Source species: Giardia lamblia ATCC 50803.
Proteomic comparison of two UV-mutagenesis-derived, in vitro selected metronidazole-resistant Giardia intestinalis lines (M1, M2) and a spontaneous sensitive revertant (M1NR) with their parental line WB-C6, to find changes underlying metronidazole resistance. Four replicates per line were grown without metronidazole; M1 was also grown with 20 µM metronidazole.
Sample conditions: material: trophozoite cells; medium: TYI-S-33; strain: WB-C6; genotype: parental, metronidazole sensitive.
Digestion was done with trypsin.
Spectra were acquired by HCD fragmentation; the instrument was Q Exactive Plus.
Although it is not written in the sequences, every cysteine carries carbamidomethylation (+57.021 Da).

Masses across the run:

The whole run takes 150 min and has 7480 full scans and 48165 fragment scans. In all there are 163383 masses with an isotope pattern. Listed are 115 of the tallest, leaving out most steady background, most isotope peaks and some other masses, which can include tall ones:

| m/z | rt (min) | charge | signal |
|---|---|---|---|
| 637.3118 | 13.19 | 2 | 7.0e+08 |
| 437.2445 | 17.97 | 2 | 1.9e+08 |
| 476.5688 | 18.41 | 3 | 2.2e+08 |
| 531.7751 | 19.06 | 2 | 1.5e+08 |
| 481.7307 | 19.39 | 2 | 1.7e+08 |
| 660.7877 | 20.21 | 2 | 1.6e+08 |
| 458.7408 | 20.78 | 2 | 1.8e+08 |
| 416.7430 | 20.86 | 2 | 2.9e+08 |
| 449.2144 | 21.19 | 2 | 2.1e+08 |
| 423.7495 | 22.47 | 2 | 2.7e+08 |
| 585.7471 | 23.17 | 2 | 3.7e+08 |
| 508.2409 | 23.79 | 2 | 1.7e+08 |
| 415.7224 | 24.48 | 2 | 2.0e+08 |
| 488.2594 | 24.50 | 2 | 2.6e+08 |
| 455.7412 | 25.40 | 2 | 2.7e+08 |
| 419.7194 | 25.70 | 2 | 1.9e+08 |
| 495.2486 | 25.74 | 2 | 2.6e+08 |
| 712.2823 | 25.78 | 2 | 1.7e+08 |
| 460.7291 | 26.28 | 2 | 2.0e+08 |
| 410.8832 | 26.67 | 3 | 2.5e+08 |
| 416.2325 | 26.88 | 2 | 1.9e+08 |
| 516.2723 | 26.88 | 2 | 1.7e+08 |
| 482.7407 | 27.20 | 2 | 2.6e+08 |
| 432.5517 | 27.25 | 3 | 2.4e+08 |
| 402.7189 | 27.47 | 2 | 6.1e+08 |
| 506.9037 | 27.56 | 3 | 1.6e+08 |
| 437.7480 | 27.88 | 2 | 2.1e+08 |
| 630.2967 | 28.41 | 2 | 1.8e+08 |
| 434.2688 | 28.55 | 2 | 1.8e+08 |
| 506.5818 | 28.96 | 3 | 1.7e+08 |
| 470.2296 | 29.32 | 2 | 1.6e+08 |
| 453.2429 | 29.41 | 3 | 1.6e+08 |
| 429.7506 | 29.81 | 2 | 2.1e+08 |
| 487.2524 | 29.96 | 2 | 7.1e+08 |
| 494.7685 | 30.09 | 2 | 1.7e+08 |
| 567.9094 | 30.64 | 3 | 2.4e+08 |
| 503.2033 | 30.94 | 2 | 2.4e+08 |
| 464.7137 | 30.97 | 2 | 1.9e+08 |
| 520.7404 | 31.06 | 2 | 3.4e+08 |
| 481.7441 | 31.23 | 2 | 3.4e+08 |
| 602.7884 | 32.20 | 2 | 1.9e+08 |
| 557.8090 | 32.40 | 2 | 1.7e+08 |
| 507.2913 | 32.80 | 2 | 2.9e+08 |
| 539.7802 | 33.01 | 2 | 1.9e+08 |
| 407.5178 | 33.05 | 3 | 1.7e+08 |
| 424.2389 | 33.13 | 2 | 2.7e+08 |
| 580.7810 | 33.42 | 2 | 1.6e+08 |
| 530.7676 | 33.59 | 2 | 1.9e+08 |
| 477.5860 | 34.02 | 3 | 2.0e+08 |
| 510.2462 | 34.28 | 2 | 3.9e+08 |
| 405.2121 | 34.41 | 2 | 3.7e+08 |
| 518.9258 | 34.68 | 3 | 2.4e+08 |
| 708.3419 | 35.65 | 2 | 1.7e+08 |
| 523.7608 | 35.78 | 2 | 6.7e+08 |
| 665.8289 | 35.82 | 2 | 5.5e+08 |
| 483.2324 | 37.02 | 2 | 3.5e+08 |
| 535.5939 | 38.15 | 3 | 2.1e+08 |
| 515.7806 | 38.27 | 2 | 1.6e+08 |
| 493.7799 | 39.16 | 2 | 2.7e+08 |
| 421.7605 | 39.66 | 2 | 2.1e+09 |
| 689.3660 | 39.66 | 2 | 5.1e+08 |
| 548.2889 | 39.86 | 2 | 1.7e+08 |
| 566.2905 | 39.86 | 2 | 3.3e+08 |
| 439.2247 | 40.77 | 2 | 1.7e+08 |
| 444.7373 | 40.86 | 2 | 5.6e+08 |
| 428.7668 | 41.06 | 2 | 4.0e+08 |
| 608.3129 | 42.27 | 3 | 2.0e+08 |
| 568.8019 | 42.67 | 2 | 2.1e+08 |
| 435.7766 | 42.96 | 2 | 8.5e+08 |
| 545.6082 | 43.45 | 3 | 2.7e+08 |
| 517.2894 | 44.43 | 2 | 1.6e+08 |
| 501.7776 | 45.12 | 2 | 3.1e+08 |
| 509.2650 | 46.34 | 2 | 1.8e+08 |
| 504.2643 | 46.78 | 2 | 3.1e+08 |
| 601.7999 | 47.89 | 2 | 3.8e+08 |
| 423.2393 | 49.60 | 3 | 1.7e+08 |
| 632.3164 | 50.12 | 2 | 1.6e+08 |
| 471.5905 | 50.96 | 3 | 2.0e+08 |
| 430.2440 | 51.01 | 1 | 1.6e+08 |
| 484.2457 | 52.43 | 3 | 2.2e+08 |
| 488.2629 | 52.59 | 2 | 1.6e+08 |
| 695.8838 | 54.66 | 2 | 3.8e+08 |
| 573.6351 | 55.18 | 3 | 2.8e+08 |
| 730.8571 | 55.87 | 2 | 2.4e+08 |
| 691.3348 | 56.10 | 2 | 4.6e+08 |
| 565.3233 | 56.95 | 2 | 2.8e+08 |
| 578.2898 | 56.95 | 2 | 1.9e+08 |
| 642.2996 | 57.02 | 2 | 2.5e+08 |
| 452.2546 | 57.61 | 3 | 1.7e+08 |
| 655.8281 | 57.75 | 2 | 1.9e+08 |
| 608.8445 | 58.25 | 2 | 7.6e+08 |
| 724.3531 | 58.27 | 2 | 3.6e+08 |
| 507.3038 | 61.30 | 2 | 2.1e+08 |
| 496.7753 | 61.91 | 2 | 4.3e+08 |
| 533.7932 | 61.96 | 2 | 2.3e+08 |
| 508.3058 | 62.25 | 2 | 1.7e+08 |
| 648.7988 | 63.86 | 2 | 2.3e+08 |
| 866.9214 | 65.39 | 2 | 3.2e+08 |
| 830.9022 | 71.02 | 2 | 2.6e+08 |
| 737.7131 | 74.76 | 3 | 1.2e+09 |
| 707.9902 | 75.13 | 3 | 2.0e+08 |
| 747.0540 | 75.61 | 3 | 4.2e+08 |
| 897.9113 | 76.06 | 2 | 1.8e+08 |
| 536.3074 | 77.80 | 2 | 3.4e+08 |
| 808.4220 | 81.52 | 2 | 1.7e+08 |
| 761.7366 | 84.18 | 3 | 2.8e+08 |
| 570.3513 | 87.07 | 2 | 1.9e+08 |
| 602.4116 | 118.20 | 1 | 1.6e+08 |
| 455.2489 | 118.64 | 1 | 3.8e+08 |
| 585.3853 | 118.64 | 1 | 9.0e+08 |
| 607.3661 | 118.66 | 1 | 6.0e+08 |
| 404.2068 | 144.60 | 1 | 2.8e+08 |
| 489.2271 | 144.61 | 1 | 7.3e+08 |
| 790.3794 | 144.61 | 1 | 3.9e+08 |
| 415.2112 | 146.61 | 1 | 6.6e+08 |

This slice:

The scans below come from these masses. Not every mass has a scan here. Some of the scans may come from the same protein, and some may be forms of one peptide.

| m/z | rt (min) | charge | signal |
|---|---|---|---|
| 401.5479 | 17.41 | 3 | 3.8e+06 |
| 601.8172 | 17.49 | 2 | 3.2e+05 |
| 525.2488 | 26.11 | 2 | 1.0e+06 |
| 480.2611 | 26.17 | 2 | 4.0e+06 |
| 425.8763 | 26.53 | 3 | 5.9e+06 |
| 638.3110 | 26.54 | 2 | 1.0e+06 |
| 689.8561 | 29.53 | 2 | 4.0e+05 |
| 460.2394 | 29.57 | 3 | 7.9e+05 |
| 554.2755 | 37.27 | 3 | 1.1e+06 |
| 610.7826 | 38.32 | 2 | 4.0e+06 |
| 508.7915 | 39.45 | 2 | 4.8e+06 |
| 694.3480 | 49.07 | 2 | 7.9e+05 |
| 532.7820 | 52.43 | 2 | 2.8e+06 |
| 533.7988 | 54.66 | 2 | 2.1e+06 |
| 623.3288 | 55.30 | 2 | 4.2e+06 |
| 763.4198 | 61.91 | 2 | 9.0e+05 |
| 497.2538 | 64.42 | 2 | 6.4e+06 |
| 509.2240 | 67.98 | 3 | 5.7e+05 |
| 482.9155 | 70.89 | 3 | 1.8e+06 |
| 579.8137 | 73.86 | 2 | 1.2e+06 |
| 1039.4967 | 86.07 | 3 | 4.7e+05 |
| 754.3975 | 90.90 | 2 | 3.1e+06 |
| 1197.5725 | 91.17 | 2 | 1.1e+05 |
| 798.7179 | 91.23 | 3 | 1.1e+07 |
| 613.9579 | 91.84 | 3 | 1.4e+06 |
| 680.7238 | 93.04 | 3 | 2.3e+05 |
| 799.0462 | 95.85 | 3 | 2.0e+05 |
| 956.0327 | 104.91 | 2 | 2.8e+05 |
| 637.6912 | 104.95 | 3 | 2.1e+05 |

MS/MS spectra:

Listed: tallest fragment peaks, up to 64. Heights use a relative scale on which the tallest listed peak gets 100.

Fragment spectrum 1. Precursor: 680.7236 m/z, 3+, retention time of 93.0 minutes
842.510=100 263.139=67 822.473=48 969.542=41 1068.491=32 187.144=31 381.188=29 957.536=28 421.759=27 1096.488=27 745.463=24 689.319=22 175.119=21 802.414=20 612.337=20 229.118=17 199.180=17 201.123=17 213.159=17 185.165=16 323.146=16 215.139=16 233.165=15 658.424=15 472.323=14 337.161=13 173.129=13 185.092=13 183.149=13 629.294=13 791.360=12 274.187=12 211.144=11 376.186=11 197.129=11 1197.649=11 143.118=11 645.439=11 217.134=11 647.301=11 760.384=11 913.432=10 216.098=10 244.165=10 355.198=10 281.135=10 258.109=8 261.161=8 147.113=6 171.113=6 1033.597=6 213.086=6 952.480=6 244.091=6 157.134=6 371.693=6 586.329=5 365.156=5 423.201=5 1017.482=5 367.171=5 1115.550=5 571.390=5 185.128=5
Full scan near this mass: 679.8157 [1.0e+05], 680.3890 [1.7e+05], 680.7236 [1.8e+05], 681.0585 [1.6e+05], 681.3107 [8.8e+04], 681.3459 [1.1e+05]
Annotation:
- y1, 175.119
- b7++, 355.198
- internal-FID, 376.186
- y8++, 421.759
- y4, 472.323
- y5, 571.390
- b6, 612.337
- y6, 658.424
- y7, 745.463
- b8, 822.473
- y8, 842.510
- y9, 957.536
- b9, 969.542
- b11, 1197.649
Interpretation: KLSPDAPIFIDPSSVAILR as its M+1 isotope, probability 0.99
Source protein: Amylo-alpha-1,6-glucosidase (GL50803_0010885, A8BPE3)

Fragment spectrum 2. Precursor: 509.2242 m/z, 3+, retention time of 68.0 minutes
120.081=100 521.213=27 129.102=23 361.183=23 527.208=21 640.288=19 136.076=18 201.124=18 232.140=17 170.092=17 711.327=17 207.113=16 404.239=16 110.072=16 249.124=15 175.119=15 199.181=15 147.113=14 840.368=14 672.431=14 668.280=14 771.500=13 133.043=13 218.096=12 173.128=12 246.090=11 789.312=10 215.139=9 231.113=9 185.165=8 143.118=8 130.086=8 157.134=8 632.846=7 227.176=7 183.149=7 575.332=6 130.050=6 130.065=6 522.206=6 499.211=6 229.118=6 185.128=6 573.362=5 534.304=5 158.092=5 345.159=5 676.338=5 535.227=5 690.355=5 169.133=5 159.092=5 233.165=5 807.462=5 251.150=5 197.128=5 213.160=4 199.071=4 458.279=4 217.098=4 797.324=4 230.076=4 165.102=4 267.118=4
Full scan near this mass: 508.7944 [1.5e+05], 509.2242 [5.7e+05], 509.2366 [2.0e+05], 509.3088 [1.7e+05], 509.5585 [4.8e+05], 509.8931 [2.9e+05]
Annotation:
- immonium H, 110.072
- immonium F, 120.081
- immonium C(cam), 133.043
- internal-LA-CO, 157.134
- y1-NH3, 158.092
- y1, 175.119
- internal-LA, 185.128
- y2, 232.140
- a2, 249.124
- internal-HL, 251.150
- y3, 361.183
- y4, 521.213
- b4-H2O, 527.208
- b5-H2O, 640.288
- y5, 668.280
- b6-H2O, 711.327
- y6, 797.324
- b7-H2O, 840.368
Interpretation: EFMHLAEFCEGR, probability 0.99
Source protein: Amylo-alpha-1,6-glucosidase (GL50803_0010885, A8BPE3)

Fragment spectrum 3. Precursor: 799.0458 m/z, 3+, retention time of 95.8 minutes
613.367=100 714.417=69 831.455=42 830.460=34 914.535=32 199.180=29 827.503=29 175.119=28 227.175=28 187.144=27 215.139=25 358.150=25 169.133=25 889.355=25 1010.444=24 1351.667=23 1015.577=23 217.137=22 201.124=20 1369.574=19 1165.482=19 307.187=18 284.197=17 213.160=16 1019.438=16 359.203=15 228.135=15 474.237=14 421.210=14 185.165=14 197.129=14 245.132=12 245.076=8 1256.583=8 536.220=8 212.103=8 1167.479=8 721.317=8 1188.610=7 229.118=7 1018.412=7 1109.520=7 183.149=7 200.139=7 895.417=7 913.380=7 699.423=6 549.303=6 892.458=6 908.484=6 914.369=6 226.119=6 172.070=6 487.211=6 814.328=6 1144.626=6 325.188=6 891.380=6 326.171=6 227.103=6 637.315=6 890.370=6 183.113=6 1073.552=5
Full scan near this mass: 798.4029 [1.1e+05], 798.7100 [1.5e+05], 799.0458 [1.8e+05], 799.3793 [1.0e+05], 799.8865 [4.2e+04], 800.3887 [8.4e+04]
Annotation:
- b2, 172.070
- y1, 175.119
- y5++, 307.187
- internal-PEV, 326.171
- b3, 358.150
- y5, 613.367
- y6, 714.417
- y7, 827.503
- b10-H2O, 913.380
- b10-NH3, 914.369
- y8, 914.535
- y9, 1015.577
- y10, 1144.626
Interpretation: NGWN(deam)GSGTGVFGDETSLTPEVIR as its M+1 isotope, probability 0.85
Source protein: Amylo-alpha-1,6-glucosidase (GL50803_0010885, A8BPE3)

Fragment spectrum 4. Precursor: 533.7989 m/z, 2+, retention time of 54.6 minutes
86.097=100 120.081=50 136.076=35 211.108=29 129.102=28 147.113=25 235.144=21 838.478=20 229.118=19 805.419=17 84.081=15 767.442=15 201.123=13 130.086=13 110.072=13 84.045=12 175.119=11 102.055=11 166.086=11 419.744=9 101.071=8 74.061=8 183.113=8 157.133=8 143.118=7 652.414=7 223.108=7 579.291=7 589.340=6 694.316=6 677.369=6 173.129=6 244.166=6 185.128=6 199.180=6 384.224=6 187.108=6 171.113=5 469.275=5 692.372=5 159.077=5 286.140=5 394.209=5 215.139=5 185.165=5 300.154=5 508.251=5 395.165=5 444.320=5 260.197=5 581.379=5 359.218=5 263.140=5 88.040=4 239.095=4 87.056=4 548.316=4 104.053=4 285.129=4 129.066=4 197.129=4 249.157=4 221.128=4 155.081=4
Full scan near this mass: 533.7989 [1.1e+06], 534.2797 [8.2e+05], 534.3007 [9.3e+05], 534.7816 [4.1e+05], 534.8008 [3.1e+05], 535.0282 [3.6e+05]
Annotation:
- immonium E-H2O, 84.045
- immonium K-NH3, 84.081
- immonium L/I, 86.097
- immonium D, 88.040
- a1, 101.071
- immonium E, 102.055
- immonium H, 110.072
- y1-H2O, 129.102
- y1-NH3, 130.086
- y1, 147.113
- y2, 260.197
- y4, 444.320
- y5, 581.379
Interpretation: QLDEHLALK, probability 0.55
Source protein: Cilia- and flagella-associated protein 45 (GL50803_0013372, A8BWS4), if the peptide is right

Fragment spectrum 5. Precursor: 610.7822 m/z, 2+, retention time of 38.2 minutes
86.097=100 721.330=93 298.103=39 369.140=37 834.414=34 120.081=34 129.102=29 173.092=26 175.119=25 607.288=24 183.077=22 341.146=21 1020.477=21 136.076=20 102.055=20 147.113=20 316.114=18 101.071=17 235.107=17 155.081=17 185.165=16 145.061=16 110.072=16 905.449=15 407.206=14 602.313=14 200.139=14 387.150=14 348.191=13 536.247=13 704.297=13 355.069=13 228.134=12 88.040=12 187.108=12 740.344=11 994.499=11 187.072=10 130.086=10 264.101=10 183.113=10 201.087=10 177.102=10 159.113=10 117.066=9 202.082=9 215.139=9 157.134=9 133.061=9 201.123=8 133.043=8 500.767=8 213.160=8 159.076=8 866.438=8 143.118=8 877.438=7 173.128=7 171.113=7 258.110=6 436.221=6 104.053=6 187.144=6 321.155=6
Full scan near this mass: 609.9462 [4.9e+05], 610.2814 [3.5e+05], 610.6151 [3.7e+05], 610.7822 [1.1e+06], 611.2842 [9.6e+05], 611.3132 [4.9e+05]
Annotation:
- immonium L/I, 86.097
- immonium D, 88.040
- a1, 102.055
- immonium M, 104.053
- internal-AD-CO, 159.076
- a2, 173.092
- y1, 175.119
- b2-H2O, 183.077
- internal-AD, 187.072
- internal-IN-CO, 200.139
- b2, 201.087
- internal-IN, 228.134
- internal-ADA, 258.110
- b3-H2O, 298.103
- b3, 316.114
- b4-H2O, 369.140
- b4, 387.150
- y3, 407.206
- y4, 536.247
- y5, 607.288
- y6-NH3, 704.297
- y6, 721.330
- y7, 834.414
- y8, 905.449
- y9, 1020.477
Interpretation: EADAINAETMR, probability 0.99
Source protein: Cilia- and flagella-associated protein 45 (GL50803_0013372, A8BWS4)

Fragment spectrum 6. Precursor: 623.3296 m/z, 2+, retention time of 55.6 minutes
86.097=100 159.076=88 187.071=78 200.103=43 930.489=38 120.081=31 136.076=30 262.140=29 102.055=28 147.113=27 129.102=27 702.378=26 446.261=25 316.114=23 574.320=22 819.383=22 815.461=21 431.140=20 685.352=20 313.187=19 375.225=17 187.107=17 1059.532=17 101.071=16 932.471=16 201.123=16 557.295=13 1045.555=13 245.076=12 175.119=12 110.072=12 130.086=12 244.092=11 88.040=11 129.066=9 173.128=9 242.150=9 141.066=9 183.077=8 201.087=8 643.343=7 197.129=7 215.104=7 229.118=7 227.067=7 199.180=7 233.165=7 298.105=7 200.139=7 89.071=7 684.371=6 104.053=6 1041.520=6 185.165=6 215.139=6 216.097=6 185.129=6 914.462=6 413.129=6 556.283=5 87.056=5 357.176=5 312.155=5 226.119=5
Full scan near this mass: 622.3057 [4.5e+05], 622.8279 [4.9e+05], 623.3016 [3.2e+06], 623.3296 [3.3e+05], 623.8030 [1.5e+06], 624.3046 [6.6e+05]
Annotation:
- immonium L/I, 86.097
- immonium D, 88.040
- immonium Q, 101.071
- immonium E, 102.055
- y1, 175.119
- b2-NH3, 183.077
- b2, 200.103
- b3, 313.187
- y7, 819.383
- y8-H2O, 914.462
- y8, 932.471
- y9, 1045.555
Interpretation: AQLITEDDLAR as its M+1 isotope, probability 0.75
Source protein: Cilia- and flagella-associated protein 45 (GL50803_0013372, A8BWS4), if the peptide is right

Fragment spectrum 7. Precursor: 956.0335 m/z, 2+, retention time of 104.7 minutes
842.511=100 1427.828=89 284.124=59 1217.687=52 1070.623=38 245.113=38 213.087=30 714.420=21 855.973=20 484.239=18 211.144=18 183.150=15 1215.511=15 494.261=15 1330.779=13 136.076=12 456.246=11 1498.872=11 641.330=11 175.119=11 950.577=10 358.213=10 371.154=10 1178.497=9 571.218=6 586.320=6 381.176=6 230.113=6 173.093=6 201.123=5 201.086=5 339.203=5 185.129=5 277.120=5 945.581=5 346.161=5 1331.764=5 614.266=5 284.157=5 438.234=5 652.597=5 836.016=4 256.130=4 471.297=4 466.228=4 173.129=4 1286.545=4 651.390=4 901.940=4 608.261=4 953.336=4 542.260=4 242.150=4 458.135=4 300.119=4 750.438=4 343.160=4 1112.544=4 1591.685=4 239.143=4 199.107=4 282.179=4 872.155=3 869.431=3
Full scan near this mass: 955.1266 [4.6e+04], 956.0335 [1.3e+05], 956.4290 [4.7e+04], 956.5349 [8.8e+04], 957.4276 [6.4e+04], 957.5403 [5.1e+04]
Annotation:
- a2, 173.129
- y1, 175.119
- internal-PI-CO, 183.150
- internal-AI, 185.129
- b2, 201.123
- internal-PI, 211.144
- internal-PD, 213.087
- internal-API, 282.179
- internal-PDA, 284.124
- internal-SPD, 300.119
- internal-PIF, 358.213
- internal-SPDA, 371.154
- internal-PDAP, 381.176
- a5, 456.246
- b5-H2O, 466.228
- internal-PIFI, 471.297
- b5, 484.239
- internal-PDAPI, 494.261
- internal-PIFID, 586.320
- internal-PDAPIF, 641.330
- y13++, 714.420
- y8, 842.511
- y16++, 855.973
- y10, 1070.623
- y11, 1217.687
- y12, 1330.779
- y13, 1427.828
- y14, 1498.872
Interpretation: LSPDAPIFIDPSSVAILR, probability 0.90
Source protein: Amylo-alpha-1,6-glucosidase (GL50803_0010885, A8BPE3)

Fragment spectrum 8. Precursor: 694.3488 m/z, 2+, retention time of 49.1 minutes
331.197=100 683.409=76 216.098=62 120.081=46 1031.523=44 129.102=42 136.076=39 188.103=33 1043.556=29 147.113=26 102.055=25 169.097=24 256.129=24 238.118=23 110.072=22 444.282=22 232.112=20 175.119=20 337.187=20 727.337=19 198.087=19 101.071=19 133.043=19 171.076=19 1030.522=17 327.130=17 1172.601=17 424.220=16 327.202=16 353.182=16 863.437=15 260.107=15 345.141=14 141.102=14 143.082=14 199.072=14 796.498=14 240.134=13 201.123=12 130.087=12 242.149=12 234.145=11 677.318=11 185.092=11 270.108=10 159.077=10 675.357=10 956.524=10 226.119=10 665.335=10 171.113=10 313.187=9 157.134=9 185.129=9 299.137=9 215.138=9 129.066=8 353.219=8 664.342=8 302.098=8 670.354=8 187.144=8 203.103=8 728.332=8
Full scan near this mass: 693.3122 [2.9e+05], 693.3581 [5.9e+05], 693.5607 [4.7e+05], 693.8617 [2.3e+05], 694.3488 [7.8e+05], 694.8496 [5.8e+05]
Annotation:
- immonium E, 102.055
- y1-H2O, 129.102
- y1-NH3, 130.087
- immonium C(cam), 133.043
- y1, 147.113
- a2, 188.103
- b2-H2O, 198.087
- b2-NH3, 199.072
- b2, 216.098
- y2, 234.145
- internal-PAA, 240.134
- y3-H2O, 313.187
- b3-H2O, 327.130
- y3, 331.197
- b3, 345.141
- internal-LPAA, 353.219
- y4, 444.282
- y7, 683.409
- y8, 796.498
- y9, 956.524
- y10, 1043.556
- y11, 1172.601
Interpretation: NTESCLPAALPSK, probability 0.99
Source protein: Uncharacterized protein (GL50803_007966, D3KH71)

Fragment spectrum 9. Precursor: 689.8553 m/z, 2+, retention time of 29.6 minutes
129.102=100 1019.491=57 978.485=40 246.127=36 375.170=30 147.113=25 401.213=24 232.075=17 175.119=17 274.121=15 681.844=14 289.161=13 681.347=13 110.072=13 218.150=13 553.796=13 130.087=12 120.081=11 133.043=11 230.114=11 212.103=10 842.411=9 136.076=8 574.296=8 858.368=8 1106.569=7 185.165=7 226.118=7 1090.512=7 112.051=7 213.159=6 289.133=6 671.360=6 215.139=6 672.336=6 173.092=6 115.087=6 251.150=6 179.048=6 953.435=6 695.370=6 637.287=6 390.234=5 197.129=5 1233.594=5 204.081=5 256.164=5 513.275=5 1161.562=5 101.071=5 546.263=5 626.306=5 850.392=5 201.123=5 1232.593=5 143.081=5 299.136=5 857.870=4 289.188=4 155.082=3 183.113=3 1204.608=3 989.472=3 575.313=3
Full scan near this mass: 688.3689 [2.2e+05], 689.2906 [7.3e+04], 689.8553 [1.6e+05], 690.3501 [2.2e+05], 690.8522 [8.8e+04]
Annotation:
- immonium Q, 101.071
- immonium F, 120.081
- y1-H2O, 129.102
- y1-NH3, 130.087
- y1, 147.113
- y2-NH3, 201.123
- y2, 218.150
- y3, 289.188
- y4, 390.234
- b4, 513.275
- y10-NH3++, 546.263
- prec-NH3++, 681.347
- prec-NH3++ isotope, 681.844
- b7, 842.411
- b8, 989.472
- b9, 1090.512
- b10, 1161.562
- y11-H2O, 1204.608
- b11, 1232.593
- b11 isotope, 1233.594
Interpretation: RNELNSQFTAAK, probability 0.99
Source protein: Cilia- and flagella-associated protein 45 (GL50803_0013372, A8BWS4)

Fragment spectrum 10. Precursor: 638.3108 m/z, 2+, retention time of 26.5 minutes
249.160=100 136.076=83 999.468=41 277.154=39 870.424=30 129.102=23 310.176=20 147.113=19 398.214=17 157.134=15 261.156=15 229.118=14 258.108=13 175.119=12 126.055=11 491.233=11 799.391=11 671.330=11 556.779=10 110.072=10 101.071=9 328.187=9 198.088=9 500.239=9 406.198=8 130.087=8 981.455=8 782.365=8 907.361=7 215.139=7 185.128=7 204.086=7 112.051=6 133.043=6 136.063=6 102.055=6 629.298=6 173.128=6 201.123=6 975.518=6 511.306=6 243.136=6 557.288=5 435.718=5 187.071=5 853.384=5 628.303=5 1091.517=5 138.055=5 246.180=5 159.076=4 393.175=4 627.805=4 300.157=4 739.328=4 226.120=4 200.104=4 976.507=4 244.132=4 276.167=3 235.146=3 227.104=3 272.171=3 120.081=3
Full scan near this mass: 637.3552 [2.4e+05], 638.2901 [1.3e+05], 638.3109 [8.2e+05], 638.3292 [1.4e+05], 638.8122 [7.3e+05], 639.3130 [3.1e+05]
Annotation:
- immonium Q, 101.071
- immonium E, 102.055
- immonium H, 110.072
- y1-H2O, 129.102
- y1-NH3, 130.087
- immonium C(cam), 133.043
- immonium Y, 136.076
- y1, 147.113
- internal-AQ, 200.104
- internal-LE-CO, 215.139
- internal-LE, 243.136
- y2-NH3, 244.132
- a2, 249.160
- y2, 261.156
- b2, 277.154
- y3, 398.214
- b3, 406.198
- y7++, 435.718
- y8-H2O++, 491.233
- y8++, 500.239
- y9++, 556.779
- y5, 671.330
- y6-NH3, 782.365
- y6, 799.391
- y7, 870.424
- y8-H2O, 981.455
- y8, 999.468
Interpretation: YLEAQCLHNK, probability 0.99
Source protein: Amylo-alpha-1,6-glucosidase (GL50803_0010885, A8BPE3)

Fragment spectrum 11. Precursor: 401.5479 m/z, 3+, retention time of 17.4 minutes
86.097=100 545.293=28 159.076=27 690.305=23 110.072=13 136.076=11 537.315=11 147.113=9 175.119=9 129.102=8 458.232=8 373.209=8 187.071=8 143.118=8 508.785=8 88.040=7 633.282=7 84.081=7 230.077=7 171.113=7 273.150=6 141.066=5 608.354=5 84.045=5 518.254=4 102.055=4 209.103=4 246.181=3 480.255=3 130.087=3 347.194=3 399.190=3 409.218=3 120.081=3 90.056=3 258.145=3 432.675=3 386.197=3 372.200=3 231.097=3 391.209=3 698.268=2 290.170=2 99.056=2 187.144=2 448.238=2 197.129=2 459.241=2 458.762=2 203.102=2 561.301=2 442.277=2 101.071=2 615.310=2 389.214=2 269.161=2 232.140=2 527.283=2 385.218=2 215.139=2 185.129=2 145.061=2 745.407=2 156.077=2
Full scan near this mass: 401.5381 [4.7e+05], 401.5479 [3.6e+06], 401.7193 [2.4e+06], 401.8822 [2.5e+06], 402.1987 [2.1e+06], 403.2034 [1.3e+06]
Annotation:
- immonium K-NH3, 84.081
- immonium L/I, 86.097
- a1, 88.040
- immonium H, 110.072
- y1-H2O, 129.102
- y1-NH3, 130.087
- internal-GI-CO, 143.118
- y1, 147.113
- a2, 159.076
- internal-GI, 171.113
- b2, 187.071
- internal-HA, 209.103
- y2, 246.181
- y5++, 269.161
- y7++, 373.209
- internal-PGHV, 391.209
- internal-TGIH, 409.218
- y10++, 508.785
- y5, 537.315
- y6, 608.354
- y7, 745.407
Interpretation: DATGIHAPGHVK, probability 0.99
Source protein: Amylo-alpha-1,6-glucosidase (GL50803_0010885, A8BPE3)

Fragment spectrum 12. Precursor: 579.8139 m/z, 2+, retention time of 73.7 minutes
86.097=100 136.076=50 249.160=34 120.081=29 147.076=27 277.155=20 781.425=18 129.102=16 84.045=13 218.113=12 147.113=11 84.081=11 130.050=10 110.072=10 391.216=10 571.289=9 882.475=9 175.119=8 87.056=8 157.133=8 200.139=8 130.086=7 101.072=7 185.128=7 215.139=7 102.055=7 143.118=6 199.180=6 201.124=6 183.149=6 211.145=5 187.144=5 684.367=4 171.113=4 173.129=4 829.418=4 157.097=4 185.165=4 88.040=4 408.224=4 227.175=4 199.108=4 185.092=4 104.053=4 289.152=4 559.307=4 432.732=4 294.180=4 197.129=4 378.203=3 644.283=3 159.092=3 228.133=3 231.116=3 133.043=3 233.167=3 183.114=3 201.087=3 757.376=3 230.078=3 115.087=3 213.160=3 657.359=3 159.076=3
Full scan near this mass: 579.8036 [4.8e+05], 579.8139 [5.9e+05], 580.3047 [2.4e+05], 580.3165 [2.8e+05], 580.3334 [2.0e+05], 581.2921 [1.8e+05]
Annotation:
- immonium K-NH3, 84.081
- immonium L/I, 86.097
- immonium N, 87.056
- immonium F, 120.081
- y1-H2O, 129.102
- y1-NH3, 130.086
- immonium Y, 136.076
- y1, 147.113
- internal-TP-CO, 171.113
- internal-PL-CO, 183.149
- internal-LT-CO, 187.144
- internal-LT-H2O, 197.129
- internal-TP, 199.108
- internal-PL, 211.145
- internal-LT, 215.139
- a2, 249.160
- b2, 277.155
- y2, 294.180
- b3, 378.203
- y6++, 391.216
- y3, 408.224
- y7-H2O++, 432.732
- y4, 571.289
- y5, 684.367
- y6, 781.425
- y7, 882.475
Interpretation: YLTPLYNFK, probability 0.99
Source protein: Cilia- and flagella-associated protein 45 (GL50803_0013372, A8BWS4)

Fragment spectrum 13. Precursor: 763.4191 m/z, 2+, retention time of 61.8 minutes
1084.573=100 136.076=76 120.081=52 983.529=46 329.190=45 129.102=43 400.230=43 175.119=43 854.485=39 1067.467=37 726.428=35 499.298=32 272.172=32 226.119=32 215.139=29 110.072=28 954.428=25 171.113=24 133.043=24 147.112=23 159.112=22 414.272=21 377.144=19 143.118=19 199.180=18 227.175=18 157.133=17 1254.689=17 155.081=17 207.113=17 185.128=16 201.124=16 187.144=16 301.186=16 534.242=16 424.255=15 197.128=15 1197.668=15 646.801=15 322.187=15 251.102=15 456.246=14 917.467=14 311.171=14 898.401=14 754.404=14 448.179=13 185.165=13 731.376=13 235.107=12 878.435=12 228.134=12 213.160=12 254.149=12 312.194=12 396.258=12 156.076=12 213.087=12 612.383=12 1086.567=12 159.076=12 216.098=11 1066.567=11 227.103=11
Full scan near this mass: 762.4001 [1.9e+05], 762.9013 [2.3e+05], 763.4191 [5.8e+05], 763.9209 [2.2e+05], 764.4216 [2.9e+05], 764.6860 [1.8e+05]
Annotation:
- a2, 143.118
- b2, 171.113
- y1, 175.119
- internal-GTG, 216.098
- internal-AGP, 226.119
- internal-VAG, 228.134
- b3-H2O, 254.149
- y2, 272.172
- b4-H2O, 311.171
- y3, 329.190
- y4, 400.230
- b5-H2O, 424.255
- y5, 499.298
- y6, 612.383
- y7, 726.428
- y8, 854.485
- y9, 983.529
- y10-H2O, 1066.567
- y10, 1084.573
Interpretation: LGTGLTEQNLVAGPR, probability 0.99
Source protein: Uncharacterized protein (GL50803_007966, D3KH71)

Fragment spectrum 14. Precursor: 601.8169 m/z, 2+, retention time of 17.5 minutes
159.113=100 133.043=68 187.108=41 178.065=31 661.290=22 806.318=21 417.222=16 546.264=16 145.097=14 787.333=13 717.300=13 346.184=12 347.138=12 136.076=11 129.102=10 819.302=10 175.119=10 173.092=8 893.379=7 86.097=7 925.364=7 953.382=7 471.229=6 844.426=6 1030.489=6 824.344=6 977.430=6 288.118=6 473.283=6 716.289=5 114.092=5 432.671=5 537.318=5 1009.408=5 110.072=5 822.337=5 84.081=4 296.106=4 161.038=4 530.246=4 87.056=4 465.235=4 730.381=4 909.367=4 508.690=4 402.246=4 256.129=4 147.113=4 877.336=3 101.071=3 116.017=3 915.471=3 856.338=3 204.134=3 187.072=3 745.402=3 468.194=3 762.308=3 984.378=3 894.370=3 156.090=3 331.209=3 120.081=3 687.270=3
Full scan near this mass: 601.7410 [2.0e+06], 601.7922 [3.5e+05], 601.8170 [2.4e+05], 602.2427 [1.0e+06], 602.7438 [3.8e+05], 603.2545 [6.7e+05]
The same neutral mass as scan 11, in a different charge state and at about the same time. The peaks in common include that scan's b2, y1, y5 and y7.
Annotation:
- immonium K-NH3, 84.081
- immonium L/I, 86.097
- immonium H, 110.072
- y1-H2O, 129.102
- y1, 147.113
- b2, 187.072
- b3, 288.118
- y5, 537.318
- y7, 745.402
Interpretation: DATGIHAPGHVK, probability 0.90
Source protein: Amylo-alpha-1,6-glucosidase (GL50803_0010885, A8BPE3)

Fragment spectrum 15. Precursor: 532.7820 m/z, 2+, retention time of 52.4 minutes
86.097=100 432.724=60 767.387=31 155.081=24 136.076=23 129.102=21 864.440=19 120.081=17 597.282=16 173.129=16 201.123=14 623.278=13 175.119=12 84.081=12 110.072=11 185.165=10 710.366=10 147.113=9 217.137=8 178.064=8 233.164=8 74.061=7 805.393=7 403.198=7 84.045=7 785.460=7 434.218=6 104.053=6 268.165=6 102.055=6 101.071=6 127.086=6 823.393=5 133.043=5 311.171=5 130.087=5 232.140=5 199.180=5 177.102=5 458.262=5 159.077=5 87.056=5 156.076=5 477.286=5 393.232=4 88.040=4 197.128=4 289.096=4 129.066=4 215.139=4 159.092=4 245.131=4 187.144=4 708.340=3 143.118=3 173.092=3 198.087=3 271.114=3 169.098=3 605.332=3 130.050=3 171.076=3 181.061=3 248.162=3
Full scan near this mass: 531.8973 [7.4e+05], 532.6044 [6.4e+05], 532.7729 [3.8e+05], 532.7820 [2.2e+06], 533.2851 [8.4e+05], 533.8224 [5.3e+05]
Annotation:
- immonium Q-NH3, 84.045
- immonium L/I, 86.097
- immonium Q, 101.071
- immonium M, 104.053
- internal-PG-CO, 127.086
- immonium Y, 136.076
- internal-PG, 155.081
- a2, 173.129
- y1, 175.119
- b2, 201.123
- internal-PGL, 268.165
- y7++, 432.724
- y3, 434.218
- y4, 597.282
- y5, 710.366
- y6, 767.387
- y7, 864.440
Interpretation: LSPGLYQMR, probability 0.99
Source protein: Amylo-alpha-1,6-glucosidase (GL50803_0010885, A8BPE3)

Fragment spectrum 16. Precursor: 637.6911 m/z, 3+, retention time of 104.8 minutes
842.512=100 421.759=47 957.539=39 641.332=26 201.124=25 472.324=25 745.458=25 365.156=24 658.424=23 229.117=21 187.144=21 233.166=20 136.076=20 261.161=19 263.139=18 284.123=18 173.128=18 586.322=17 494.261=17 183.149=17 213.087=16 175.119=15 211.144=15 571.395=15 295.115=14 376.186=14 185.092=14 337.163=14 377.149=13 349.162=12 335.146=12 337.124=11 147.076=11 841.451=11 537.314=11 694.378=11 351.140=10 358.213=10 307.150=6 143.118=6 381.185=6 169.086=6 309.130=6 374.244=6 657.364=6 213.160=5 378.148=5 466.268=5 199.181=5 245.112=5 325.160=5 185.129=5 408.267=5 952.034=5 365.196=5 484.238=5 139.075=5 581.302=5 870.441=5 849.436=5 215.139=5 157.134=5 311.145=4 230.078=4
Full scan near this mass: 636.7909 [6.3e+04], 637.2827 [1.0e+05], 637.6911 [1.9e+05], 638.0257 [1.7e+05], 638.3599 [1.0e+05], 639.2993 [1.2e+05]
Same neutral mass as scan 7, at another charge and at about the same time. The peaks in common include that scan's b2, b5, y1 and y8.
Annotation:
- internal-AI-CO, 157.134
- a2, 173.128
- y1, 175.119
- internal-PI-CO, 183.149
- internal-SP, 185.092
- internal-AI, 185.129
- b2, 201.124
- internal-PI, 211.144
- internal-PD, 213.087
- internal-ID, 229.117
- internal-IF-CO, 233.166
- internal-IF, 261.161
- internal-PDA, 284.123
- internal-PIF, 358.213
- internal-IFI, 374.244
- internal-FID, 376.186
- y8++, 421.759
- y4, 472.324
- b5, 484.238
- internal-PDAPI, 494.261
- y5, 571.395
- internal-PIFID, 586.322
- internal-PDAPIF, 641.332
- y6, 658.424
- b7, 694.378
- y7, 745.458
- b8, 841.451
- y8, 842.512
- y9, 957.539
Interpretation: LSPDAPIFIDPSSVAILR, probability 0.99
Source protein: Amylo-alpha-1,6-glucosidase (GL50803_0010885, A8BPE3)

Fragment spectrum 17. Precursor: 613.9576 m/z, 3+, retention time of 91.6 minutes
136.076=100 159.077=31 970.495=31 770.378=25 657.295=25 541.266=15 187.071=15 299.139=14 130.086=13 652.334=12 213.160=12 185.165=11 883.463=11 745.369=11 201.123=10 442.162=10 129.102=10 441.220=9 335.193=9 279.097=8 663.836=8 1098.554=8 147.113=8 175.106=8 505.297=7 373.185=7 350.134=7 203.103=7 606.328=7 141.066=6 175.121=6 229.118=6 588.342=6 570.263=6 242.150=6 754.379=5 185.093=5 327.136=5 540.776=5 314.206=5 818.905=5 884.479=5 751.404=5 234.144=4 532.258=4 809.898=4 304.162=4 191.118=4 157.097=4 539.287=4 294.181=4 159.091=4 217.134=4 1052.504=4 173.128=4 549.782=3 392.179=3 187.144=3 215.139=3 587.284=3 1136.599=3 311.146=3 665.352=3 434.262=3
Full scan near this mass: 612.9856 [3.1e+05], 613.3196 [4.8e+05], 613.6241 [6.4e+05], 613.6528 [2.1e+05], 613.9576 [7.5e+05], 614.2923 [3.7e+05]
Annotation:
- immonium Y, 136.076
- a2, 159.077
- internal-SL-CO, 173.128
- y1, 175.121
- b2, 187.071
- internal-SL, 201.123
- internal-DL, 229.118
- internal-LQ, 242.150
- internal-YD, 279.097
- internal-YY-CO, 299.139
- y2, 304.162
- internal-SLL, 314.206
- internal-YY, 327.136
- b3, 350.134
- internal-YDL, 392.179
- y3, 441.220
- internal-YYD, 442.162
- y9-H2O++, 540.776
- y9-NH3++, 541.266
- y9++, 549.782
- y4, 570.263
- y10++, 606.328
- y5, 657.295
- y11++, 663.836
- y12++, 745.369
- y6, 770.378
- y7, 883.463
- y8, 970.495
- y9, 1098.554
Interpretation: DAYYDLQSLLSEHER as its M+1 isotope, probability 0.99
Source protein: Amylo-alpha-1,6-glucosidase (GL50803_0010885, A8BPE3)

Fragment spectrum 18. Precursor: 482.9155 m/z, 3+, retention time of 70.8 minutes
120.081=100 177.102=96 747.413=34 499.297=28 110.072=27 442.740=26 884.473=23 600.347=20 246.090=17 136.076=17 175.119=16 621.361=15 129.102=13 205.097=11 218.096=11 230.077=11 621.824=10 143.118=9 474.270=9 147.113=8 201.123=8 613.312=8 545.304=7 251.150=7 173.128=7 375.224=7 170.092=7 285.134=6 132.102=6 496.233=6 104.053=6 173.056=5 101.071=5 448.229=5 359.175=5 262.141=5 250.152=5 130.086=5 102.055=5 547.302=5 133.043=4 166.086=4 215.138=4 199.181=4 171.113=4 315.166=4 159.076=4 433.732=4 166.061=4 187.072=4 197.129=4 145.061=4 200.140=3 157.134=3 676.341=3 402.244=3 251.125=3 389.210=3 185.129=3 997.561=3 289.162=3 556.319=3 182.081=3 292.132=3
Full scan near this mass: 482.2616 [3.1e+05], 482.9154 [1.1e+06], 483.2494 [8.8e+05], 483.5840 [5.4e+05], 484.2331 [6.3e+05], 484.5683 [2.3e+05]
Annotation:
- immonium M, 104.053
- immonium H, 110.072
- immonium F, 120.081
- y1, 175.119
- a2, 177.102
- b2, 205.097
- internal-NM-CO, 218.096
- internal-NM, 246.090
- y4++, 250.152
- internal-IH, 251.150
- internal-HF, 285.134
- y2, 289.162
- internal-NMI, 359.175
- y3, 402.244
- y7-H2O++, 433.732
- y7++, 442.740
- internal-NMIH, 496.233
- y4, 499.297
- y5, 600.347
- y10-NH3++, 613.312
- y10++, 621.824
- y6, 747.413
- y7, 884.473
- y8, 997.561
Interpretation: GFNMIHFTPINR, probability 0.99
Source protein: Amylo-alpha-1,6-glucosidase (GL50803_0010885, A8BPE3)

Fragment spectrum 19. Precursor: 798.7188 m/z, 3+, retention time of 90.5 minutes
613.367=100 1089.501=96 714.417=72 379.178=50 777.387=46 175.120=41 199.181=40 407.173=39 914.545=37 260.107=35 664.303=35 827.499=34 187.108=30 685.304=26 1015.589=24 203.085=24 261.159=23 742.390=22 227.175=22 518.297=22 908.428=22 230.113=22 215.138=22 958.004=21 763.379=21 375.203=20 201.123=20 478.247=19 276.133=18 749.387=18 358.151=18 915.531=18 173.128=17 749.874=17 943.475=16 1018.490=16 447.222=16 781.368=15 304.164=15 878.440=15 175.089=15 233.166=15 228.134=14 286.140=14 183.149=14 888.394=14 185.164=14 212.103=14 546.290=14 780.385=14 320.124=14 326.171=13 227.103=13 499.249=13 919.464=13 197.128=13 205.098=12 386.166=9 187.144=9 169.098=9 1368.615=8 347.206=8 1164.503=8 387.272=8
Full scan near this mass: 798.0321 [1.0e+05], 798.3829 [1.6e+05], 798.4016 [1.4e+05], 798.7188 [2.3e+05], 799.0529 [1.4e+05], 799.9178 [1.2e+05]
Annotation:
- y1, 175.120
- internal-GVF, 304.164
- internal-FGD, 320.124
- internal-PEV, 326.171
- b3, 358.151
- y3, 387.272
- y5, 613.367
- y6, 714.417
- y7, 827.499
- y9, 1015.589
Interpretation: NGWNGSGTGVFGDETSLTPEVIR as its M+1 isotope, probability 0.90
Source protein: Amylo-alpha-1,6-glucosidase (GL50803_0010885, A8BPE3)

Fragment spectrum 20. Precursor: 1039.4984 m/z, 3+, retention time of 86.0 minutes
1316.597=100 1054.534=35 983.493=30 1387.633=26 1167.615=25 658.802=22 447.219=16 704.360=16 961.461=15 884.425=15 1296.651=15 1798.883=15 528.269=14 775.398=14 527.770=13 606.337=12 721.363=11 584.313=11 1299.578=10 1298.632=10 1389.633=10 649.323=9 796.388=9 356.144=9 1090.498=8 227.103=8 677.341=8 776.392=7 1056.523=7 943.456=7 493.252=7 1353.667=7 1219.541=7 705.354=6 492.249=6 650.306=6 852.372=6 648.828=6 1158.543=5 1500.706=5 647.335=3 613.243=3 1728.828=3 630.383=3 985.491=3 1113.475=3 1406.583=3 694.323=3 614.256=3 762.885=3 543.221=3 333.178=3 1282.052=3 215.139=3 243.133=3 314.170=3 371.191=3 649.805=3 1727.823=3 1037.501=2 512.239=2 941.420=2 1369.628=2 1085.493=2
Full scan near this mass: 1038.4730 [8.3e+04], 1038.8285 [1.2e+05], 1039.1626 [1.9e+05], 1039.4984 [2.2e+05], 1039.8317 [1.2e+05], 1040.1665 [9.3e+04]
Annotation:
- internal-TL, 215.139
- internal-PE, 227.103
- internal-IE, 243.133
- internal-AIE, 314.170
- y3, 333.178
- internal-PEE, 356.144
- internal-AIEG, 371.191
- y4, 447.219
- b8++, 492.249
- b4, 493.252
- b9++, 527.770
- y5-H2O, 528.269
- b10++, 584.313
- b5, 606.337
- internal-PEEGEA, 613.243
- y6, 647.335
- b11++, 648.828
- b11++ isotope, 649.323
- y13-H2O++, 649.805
- y13-H2O++ isotope, 650.306
- y13++, 658.802
- b12++, 677.341
- y14++, 694.323
- y7, 704.360
- b6, 721.363
- y8, 775.398
- b7, 884.425
- y10-H2O, 943.456
- y10, 961.461
- b8, 983.493
- b9-NH3, 1037.501
- b9, 1054.534
- y11, 1090.498
- b10, 1167.615
- y12, 1219.541
- b11, 1296.651
- y13-NH3, 1299.578
- y13, 1316.597
- b12, 1353.667
- y14-H2O, 1369.628
- y14, 1387.633
- y15, 1500.706
- b15, 1727.823
- b15 isotope, 1728.828
- b16, 1798.883
Interpretation: HNQLIDYVAIEGCTLAPEEGEAGTVNEGK as its M+2 isotope, probability 0.99
Source protein: Uncharacterized protein (GL50803_007966, D3KH71)

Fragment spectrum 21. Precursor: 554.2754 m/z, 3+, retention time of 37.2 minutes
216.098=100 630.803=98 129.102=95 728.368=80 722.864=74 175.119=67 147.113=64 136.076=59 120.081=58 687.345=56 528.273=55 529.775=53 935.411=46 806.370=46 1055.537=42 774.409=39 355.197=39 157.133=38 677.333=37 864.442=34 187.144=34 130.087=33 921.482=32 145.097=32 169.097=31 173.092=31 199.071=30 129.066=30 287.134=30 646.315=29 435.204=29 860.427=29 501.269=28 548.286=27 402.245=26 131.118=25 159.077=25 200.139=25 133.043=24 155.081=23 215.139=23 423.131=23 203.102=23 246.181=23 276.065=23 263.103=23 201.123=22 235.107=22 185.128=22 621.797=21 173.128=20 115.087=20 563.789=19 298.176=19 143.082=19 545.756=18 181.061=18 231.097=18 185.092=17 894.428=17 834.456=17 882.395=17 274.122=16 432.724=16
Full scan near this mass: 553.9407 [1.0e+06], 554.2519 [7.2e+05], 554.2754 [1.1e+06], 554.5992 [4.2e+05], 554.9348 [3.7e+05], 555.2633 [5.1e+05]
Annotation:
- immonium F, 120.081
- y1, 175.119
- b2-NH3, 199.071
- b2, 216.098
- b3, 287.134
- y3, 402.245
- y8++, 529.775
- y10-H2O++, 621.797
- y10++, 630.803
- y5, 646.315
- y11++, 687.345
- y12++, 722.864
- y6, 774.409
- y7, 921.482
Interpretation: TNAISDHFKEDQVR as its M+1 isotope, probability 0.99
Source protein: Cilia- and flagella-associated protein 45 (GL50803_0013372, A8BWS4)

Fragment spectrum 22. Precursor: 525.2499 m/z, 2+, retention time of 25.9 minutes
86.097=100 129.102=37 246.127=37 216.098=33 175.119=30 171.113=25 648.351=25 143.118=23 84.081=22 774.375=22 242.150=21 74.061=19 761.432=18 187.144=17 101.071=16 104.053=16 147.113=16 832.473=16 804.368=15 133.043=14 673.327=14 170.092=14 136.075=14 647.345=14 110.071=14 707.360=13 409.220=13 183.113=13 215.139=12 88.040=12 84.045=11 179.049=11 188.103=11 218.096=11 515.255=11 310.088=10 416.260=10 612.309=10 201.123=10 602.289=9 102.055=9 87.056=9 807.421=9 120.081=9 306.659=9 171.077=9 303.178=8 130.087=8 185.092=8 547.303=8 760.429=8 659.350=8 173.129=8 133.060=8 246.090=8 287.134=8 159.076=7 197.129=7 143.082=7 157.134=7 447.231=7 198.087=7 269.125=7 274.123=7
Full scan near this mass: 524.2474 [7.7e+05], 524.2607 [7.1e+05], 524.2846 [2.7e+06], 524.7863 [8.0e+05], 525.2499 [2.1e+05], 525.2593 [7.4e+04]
Annotation:
- immonium E-H2O, 84.045
- immonium L/I, 86.097
- immonium N, 87.056
- immonium D, 88.040
- immonium E, 102.055
- a1, 133.043
- y1, 175.119
- internal-AAV, 242.150
- a2, 246.127
- b2, 274.123
- y4, 416.260
- y6, 659.350
- y7, 774.375
Interpretation: CLDNEAAVR as its M+2 isotope, probability 0.55
Source protein: Uncharacterized protein (GL50803_007966, D3KH71), if the peptide is right

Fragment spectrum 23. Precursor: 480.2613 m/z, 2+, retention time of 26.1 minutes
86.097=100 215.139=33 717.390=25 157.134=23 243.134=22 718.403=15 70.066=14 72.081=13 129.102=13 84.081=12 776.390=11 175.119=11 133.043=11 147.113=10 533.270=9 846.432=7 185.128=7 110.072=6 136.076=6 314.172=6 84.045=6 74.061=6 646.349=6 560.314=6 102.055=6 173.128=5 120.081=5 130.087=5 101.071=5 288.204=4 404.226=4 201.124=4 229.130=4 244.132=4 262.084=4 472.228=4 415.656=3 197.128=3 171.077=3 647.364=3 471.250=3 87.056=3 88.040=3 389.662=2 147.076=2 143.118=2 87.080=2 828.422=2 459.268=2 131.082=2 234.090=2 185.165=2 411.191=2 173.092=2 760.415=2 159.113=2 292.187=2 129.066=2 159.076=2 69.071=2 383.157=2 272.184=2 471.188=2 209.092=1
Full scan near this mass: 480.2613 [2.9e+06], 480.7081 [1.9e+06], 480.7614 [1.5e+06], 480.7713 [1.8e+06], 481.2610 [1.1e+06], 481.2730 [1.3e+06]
Annotation:
- immonium T, 74.061
- immonium E-H2O, 84.045
- immonium L/I, 86.097
- immonium Q, 101.071
- immonium E, 102.055
- internal-AI-CO, 157.134
- y1, 175.119
- internal-AI, 185.128
- a2, 215.139
- b2, 243.134
- b3, 314.172
- y3, 404.226
- y4, 533.270
- y5, 646.349
- y6, 717.390
- y7-H2O, 828.422
- y7, 846.432
Interpretation: IEAIETQR, probability 0.99
Source protein: Cilia- and flagella-associated protein 45 (GL50803_0013372, A8BWS4)

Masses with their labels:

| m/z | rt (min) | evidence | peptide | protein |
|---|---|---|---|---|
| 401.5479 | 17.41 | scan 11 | DATGIHAPGHVK | Amylo-alpha-1,6-glucosidase (A8BPE3) |
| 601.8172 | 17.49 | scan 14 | DATGIHAPGHVK | Amylo-alpha-1,6-glucosidase (A8BPE3) |
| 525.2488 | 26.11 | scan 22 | CLDNEAAVR as its M+2 isotope (uncertain) | Uncharacterized protein (D3KH71), if the peptide is right |
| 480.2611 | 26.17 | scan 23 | IEAIETQR | Cilia- and flagella-associated protein 45 (A8BWS4) |
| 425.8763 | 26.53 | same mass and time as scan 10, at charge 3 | YLEAQCLHNK | Amylo-alpha-1,6-glucosidase (A8BPE3) |
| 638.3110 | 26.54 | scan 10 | YLEAQCLHNK | Amylo-alpha-1,6-glucosidase (A8BPE3) |
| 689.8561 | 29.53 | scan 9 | RNELNSQFTAAK | Cilia- and flagella-associated protein 45 (A8BWS4) |
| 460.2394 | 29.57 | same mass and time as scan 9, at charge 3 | RNELNSQFTAAK | Cilia- and flagella-associated protein 45 (A8BWS4) |
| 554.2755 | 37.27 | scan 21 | TNAISDHFKEDQVR as its M+1 isotope | Cilia- and flagella-associated protein 45 (A8BWS4) |
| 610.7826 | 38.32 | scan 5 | EADAINAETMR | Cilia- and flagella-associated protein 45 (A8BWS4) |
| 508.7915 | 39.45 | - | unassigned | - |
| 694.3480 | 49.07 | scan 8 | NTESCLPAALPSK | Uncharacterized protein (D3KH71) |
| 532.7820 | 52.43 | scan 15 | LSPGLYQMR | Amylo-alpha-1,6-glucosidase (A8BPE3) |
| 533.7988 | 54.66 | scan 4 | QLDEHLALK (uncertain) | Cilia- and flagella-associated protein 45 (A8BWS4), if the peptide is right |
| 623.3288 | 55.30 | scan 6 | AQLITEDDLAR as its M+1 isotope (uncertain) | Cilia- and flagella-associated protein 45 (A8BWS4), if the peptide is right |
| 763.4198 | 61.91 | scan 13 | LGTGLTEQNLVAGPR | Uncharacterized protein (D3KH71) |
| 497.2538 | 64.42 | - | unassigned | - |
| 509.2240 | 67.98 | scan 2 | EFMHLAEFCEGR | Amylo-alpha-1,6-glucosidase (A8BPE3) |
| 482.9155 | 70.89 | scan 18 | GFNMIHFTPINR | Amylo-alpha-1,6-glucosidase (A8BPE3) |
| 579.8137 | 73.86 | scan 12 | YLTPLYNFK | Cilia- and flagella-associated protein 45 (A8BWS4) |
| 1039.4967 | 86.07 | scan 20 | HNQLIDYVAIEGCTLAPEEGEAGTVNEGK as its M+2 isotope | Uncharacterized protein (D3KH71) |
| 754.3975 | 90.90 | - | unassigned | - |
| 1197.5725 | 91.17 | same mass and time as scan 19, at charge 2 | NGWNGSGTGVFGDETSLTPEVIR as its M+1 isotope | Amylo-alpha-1,6-glucosidase (A8BPE3) |
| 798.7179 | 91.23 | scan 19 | NGWNGSGTGVFGDETSLTPEVIR as its M+1 isotope | Amylo-alpha-1,6-glucosidase (A8BPE3) |
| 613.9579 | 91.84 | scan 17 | DAYYDLQSLLSEHER as its M+1 isotope | Amylo-alpha-1,6-glucosidase (A8BPE3) |
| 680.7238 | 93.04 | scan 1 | KLSPDAPIFIDPSSVAILR as its M+1 isotope | Amylo-alpha-1,6-glucosidase (A8BPE3) |
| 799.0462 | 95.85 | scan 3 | NGWN(deam)GSGTGVFGDETSLTPEVIR as its M+1 isotope | Amylo-alpha-1,6-glucosidase (A8BPE3) |
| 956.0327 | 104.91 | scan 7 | LSPDAPIFIDPSSVAILR | Amylo-alpha-1,6-glucosidase (A8BPE3) |
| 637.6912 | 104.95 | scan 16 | LSPDAPIFIDPSSVAILR | Amylo-alpha-1,6-glucosidase (A8BPE3) |

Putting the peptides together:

- Scans 1, 2, 3, 7, 10, 11, 14, 15, 16, 17, 18 and 19: 9 peptides of Amylo-alpha-1,6-glucosidase (GL50803_0010885, A8BPE3). These scans cover residues 14-32, 39-60, 84-92, 154-165, 258-280 and 287-313 of its 1731 residues.
- Scans 5, 9, 12, 21 and 23: 5 peptides of Cilia- and flagella-associated protein 45 (GL50803_0013372, A8BWS4). These scans cover residues 35-48, 69-76, 93-104, 234-244 and 452-460 of its 464 residues. Scans 4 and 6 may belong here too.
- Scans 8, 13 and 20: 3 peptides of Uncharacterized protein (GL50803_007966, D3KH71). These scans cover residues 299-326 and 489-517 of its 575 residues. Scan 22 may belong here too.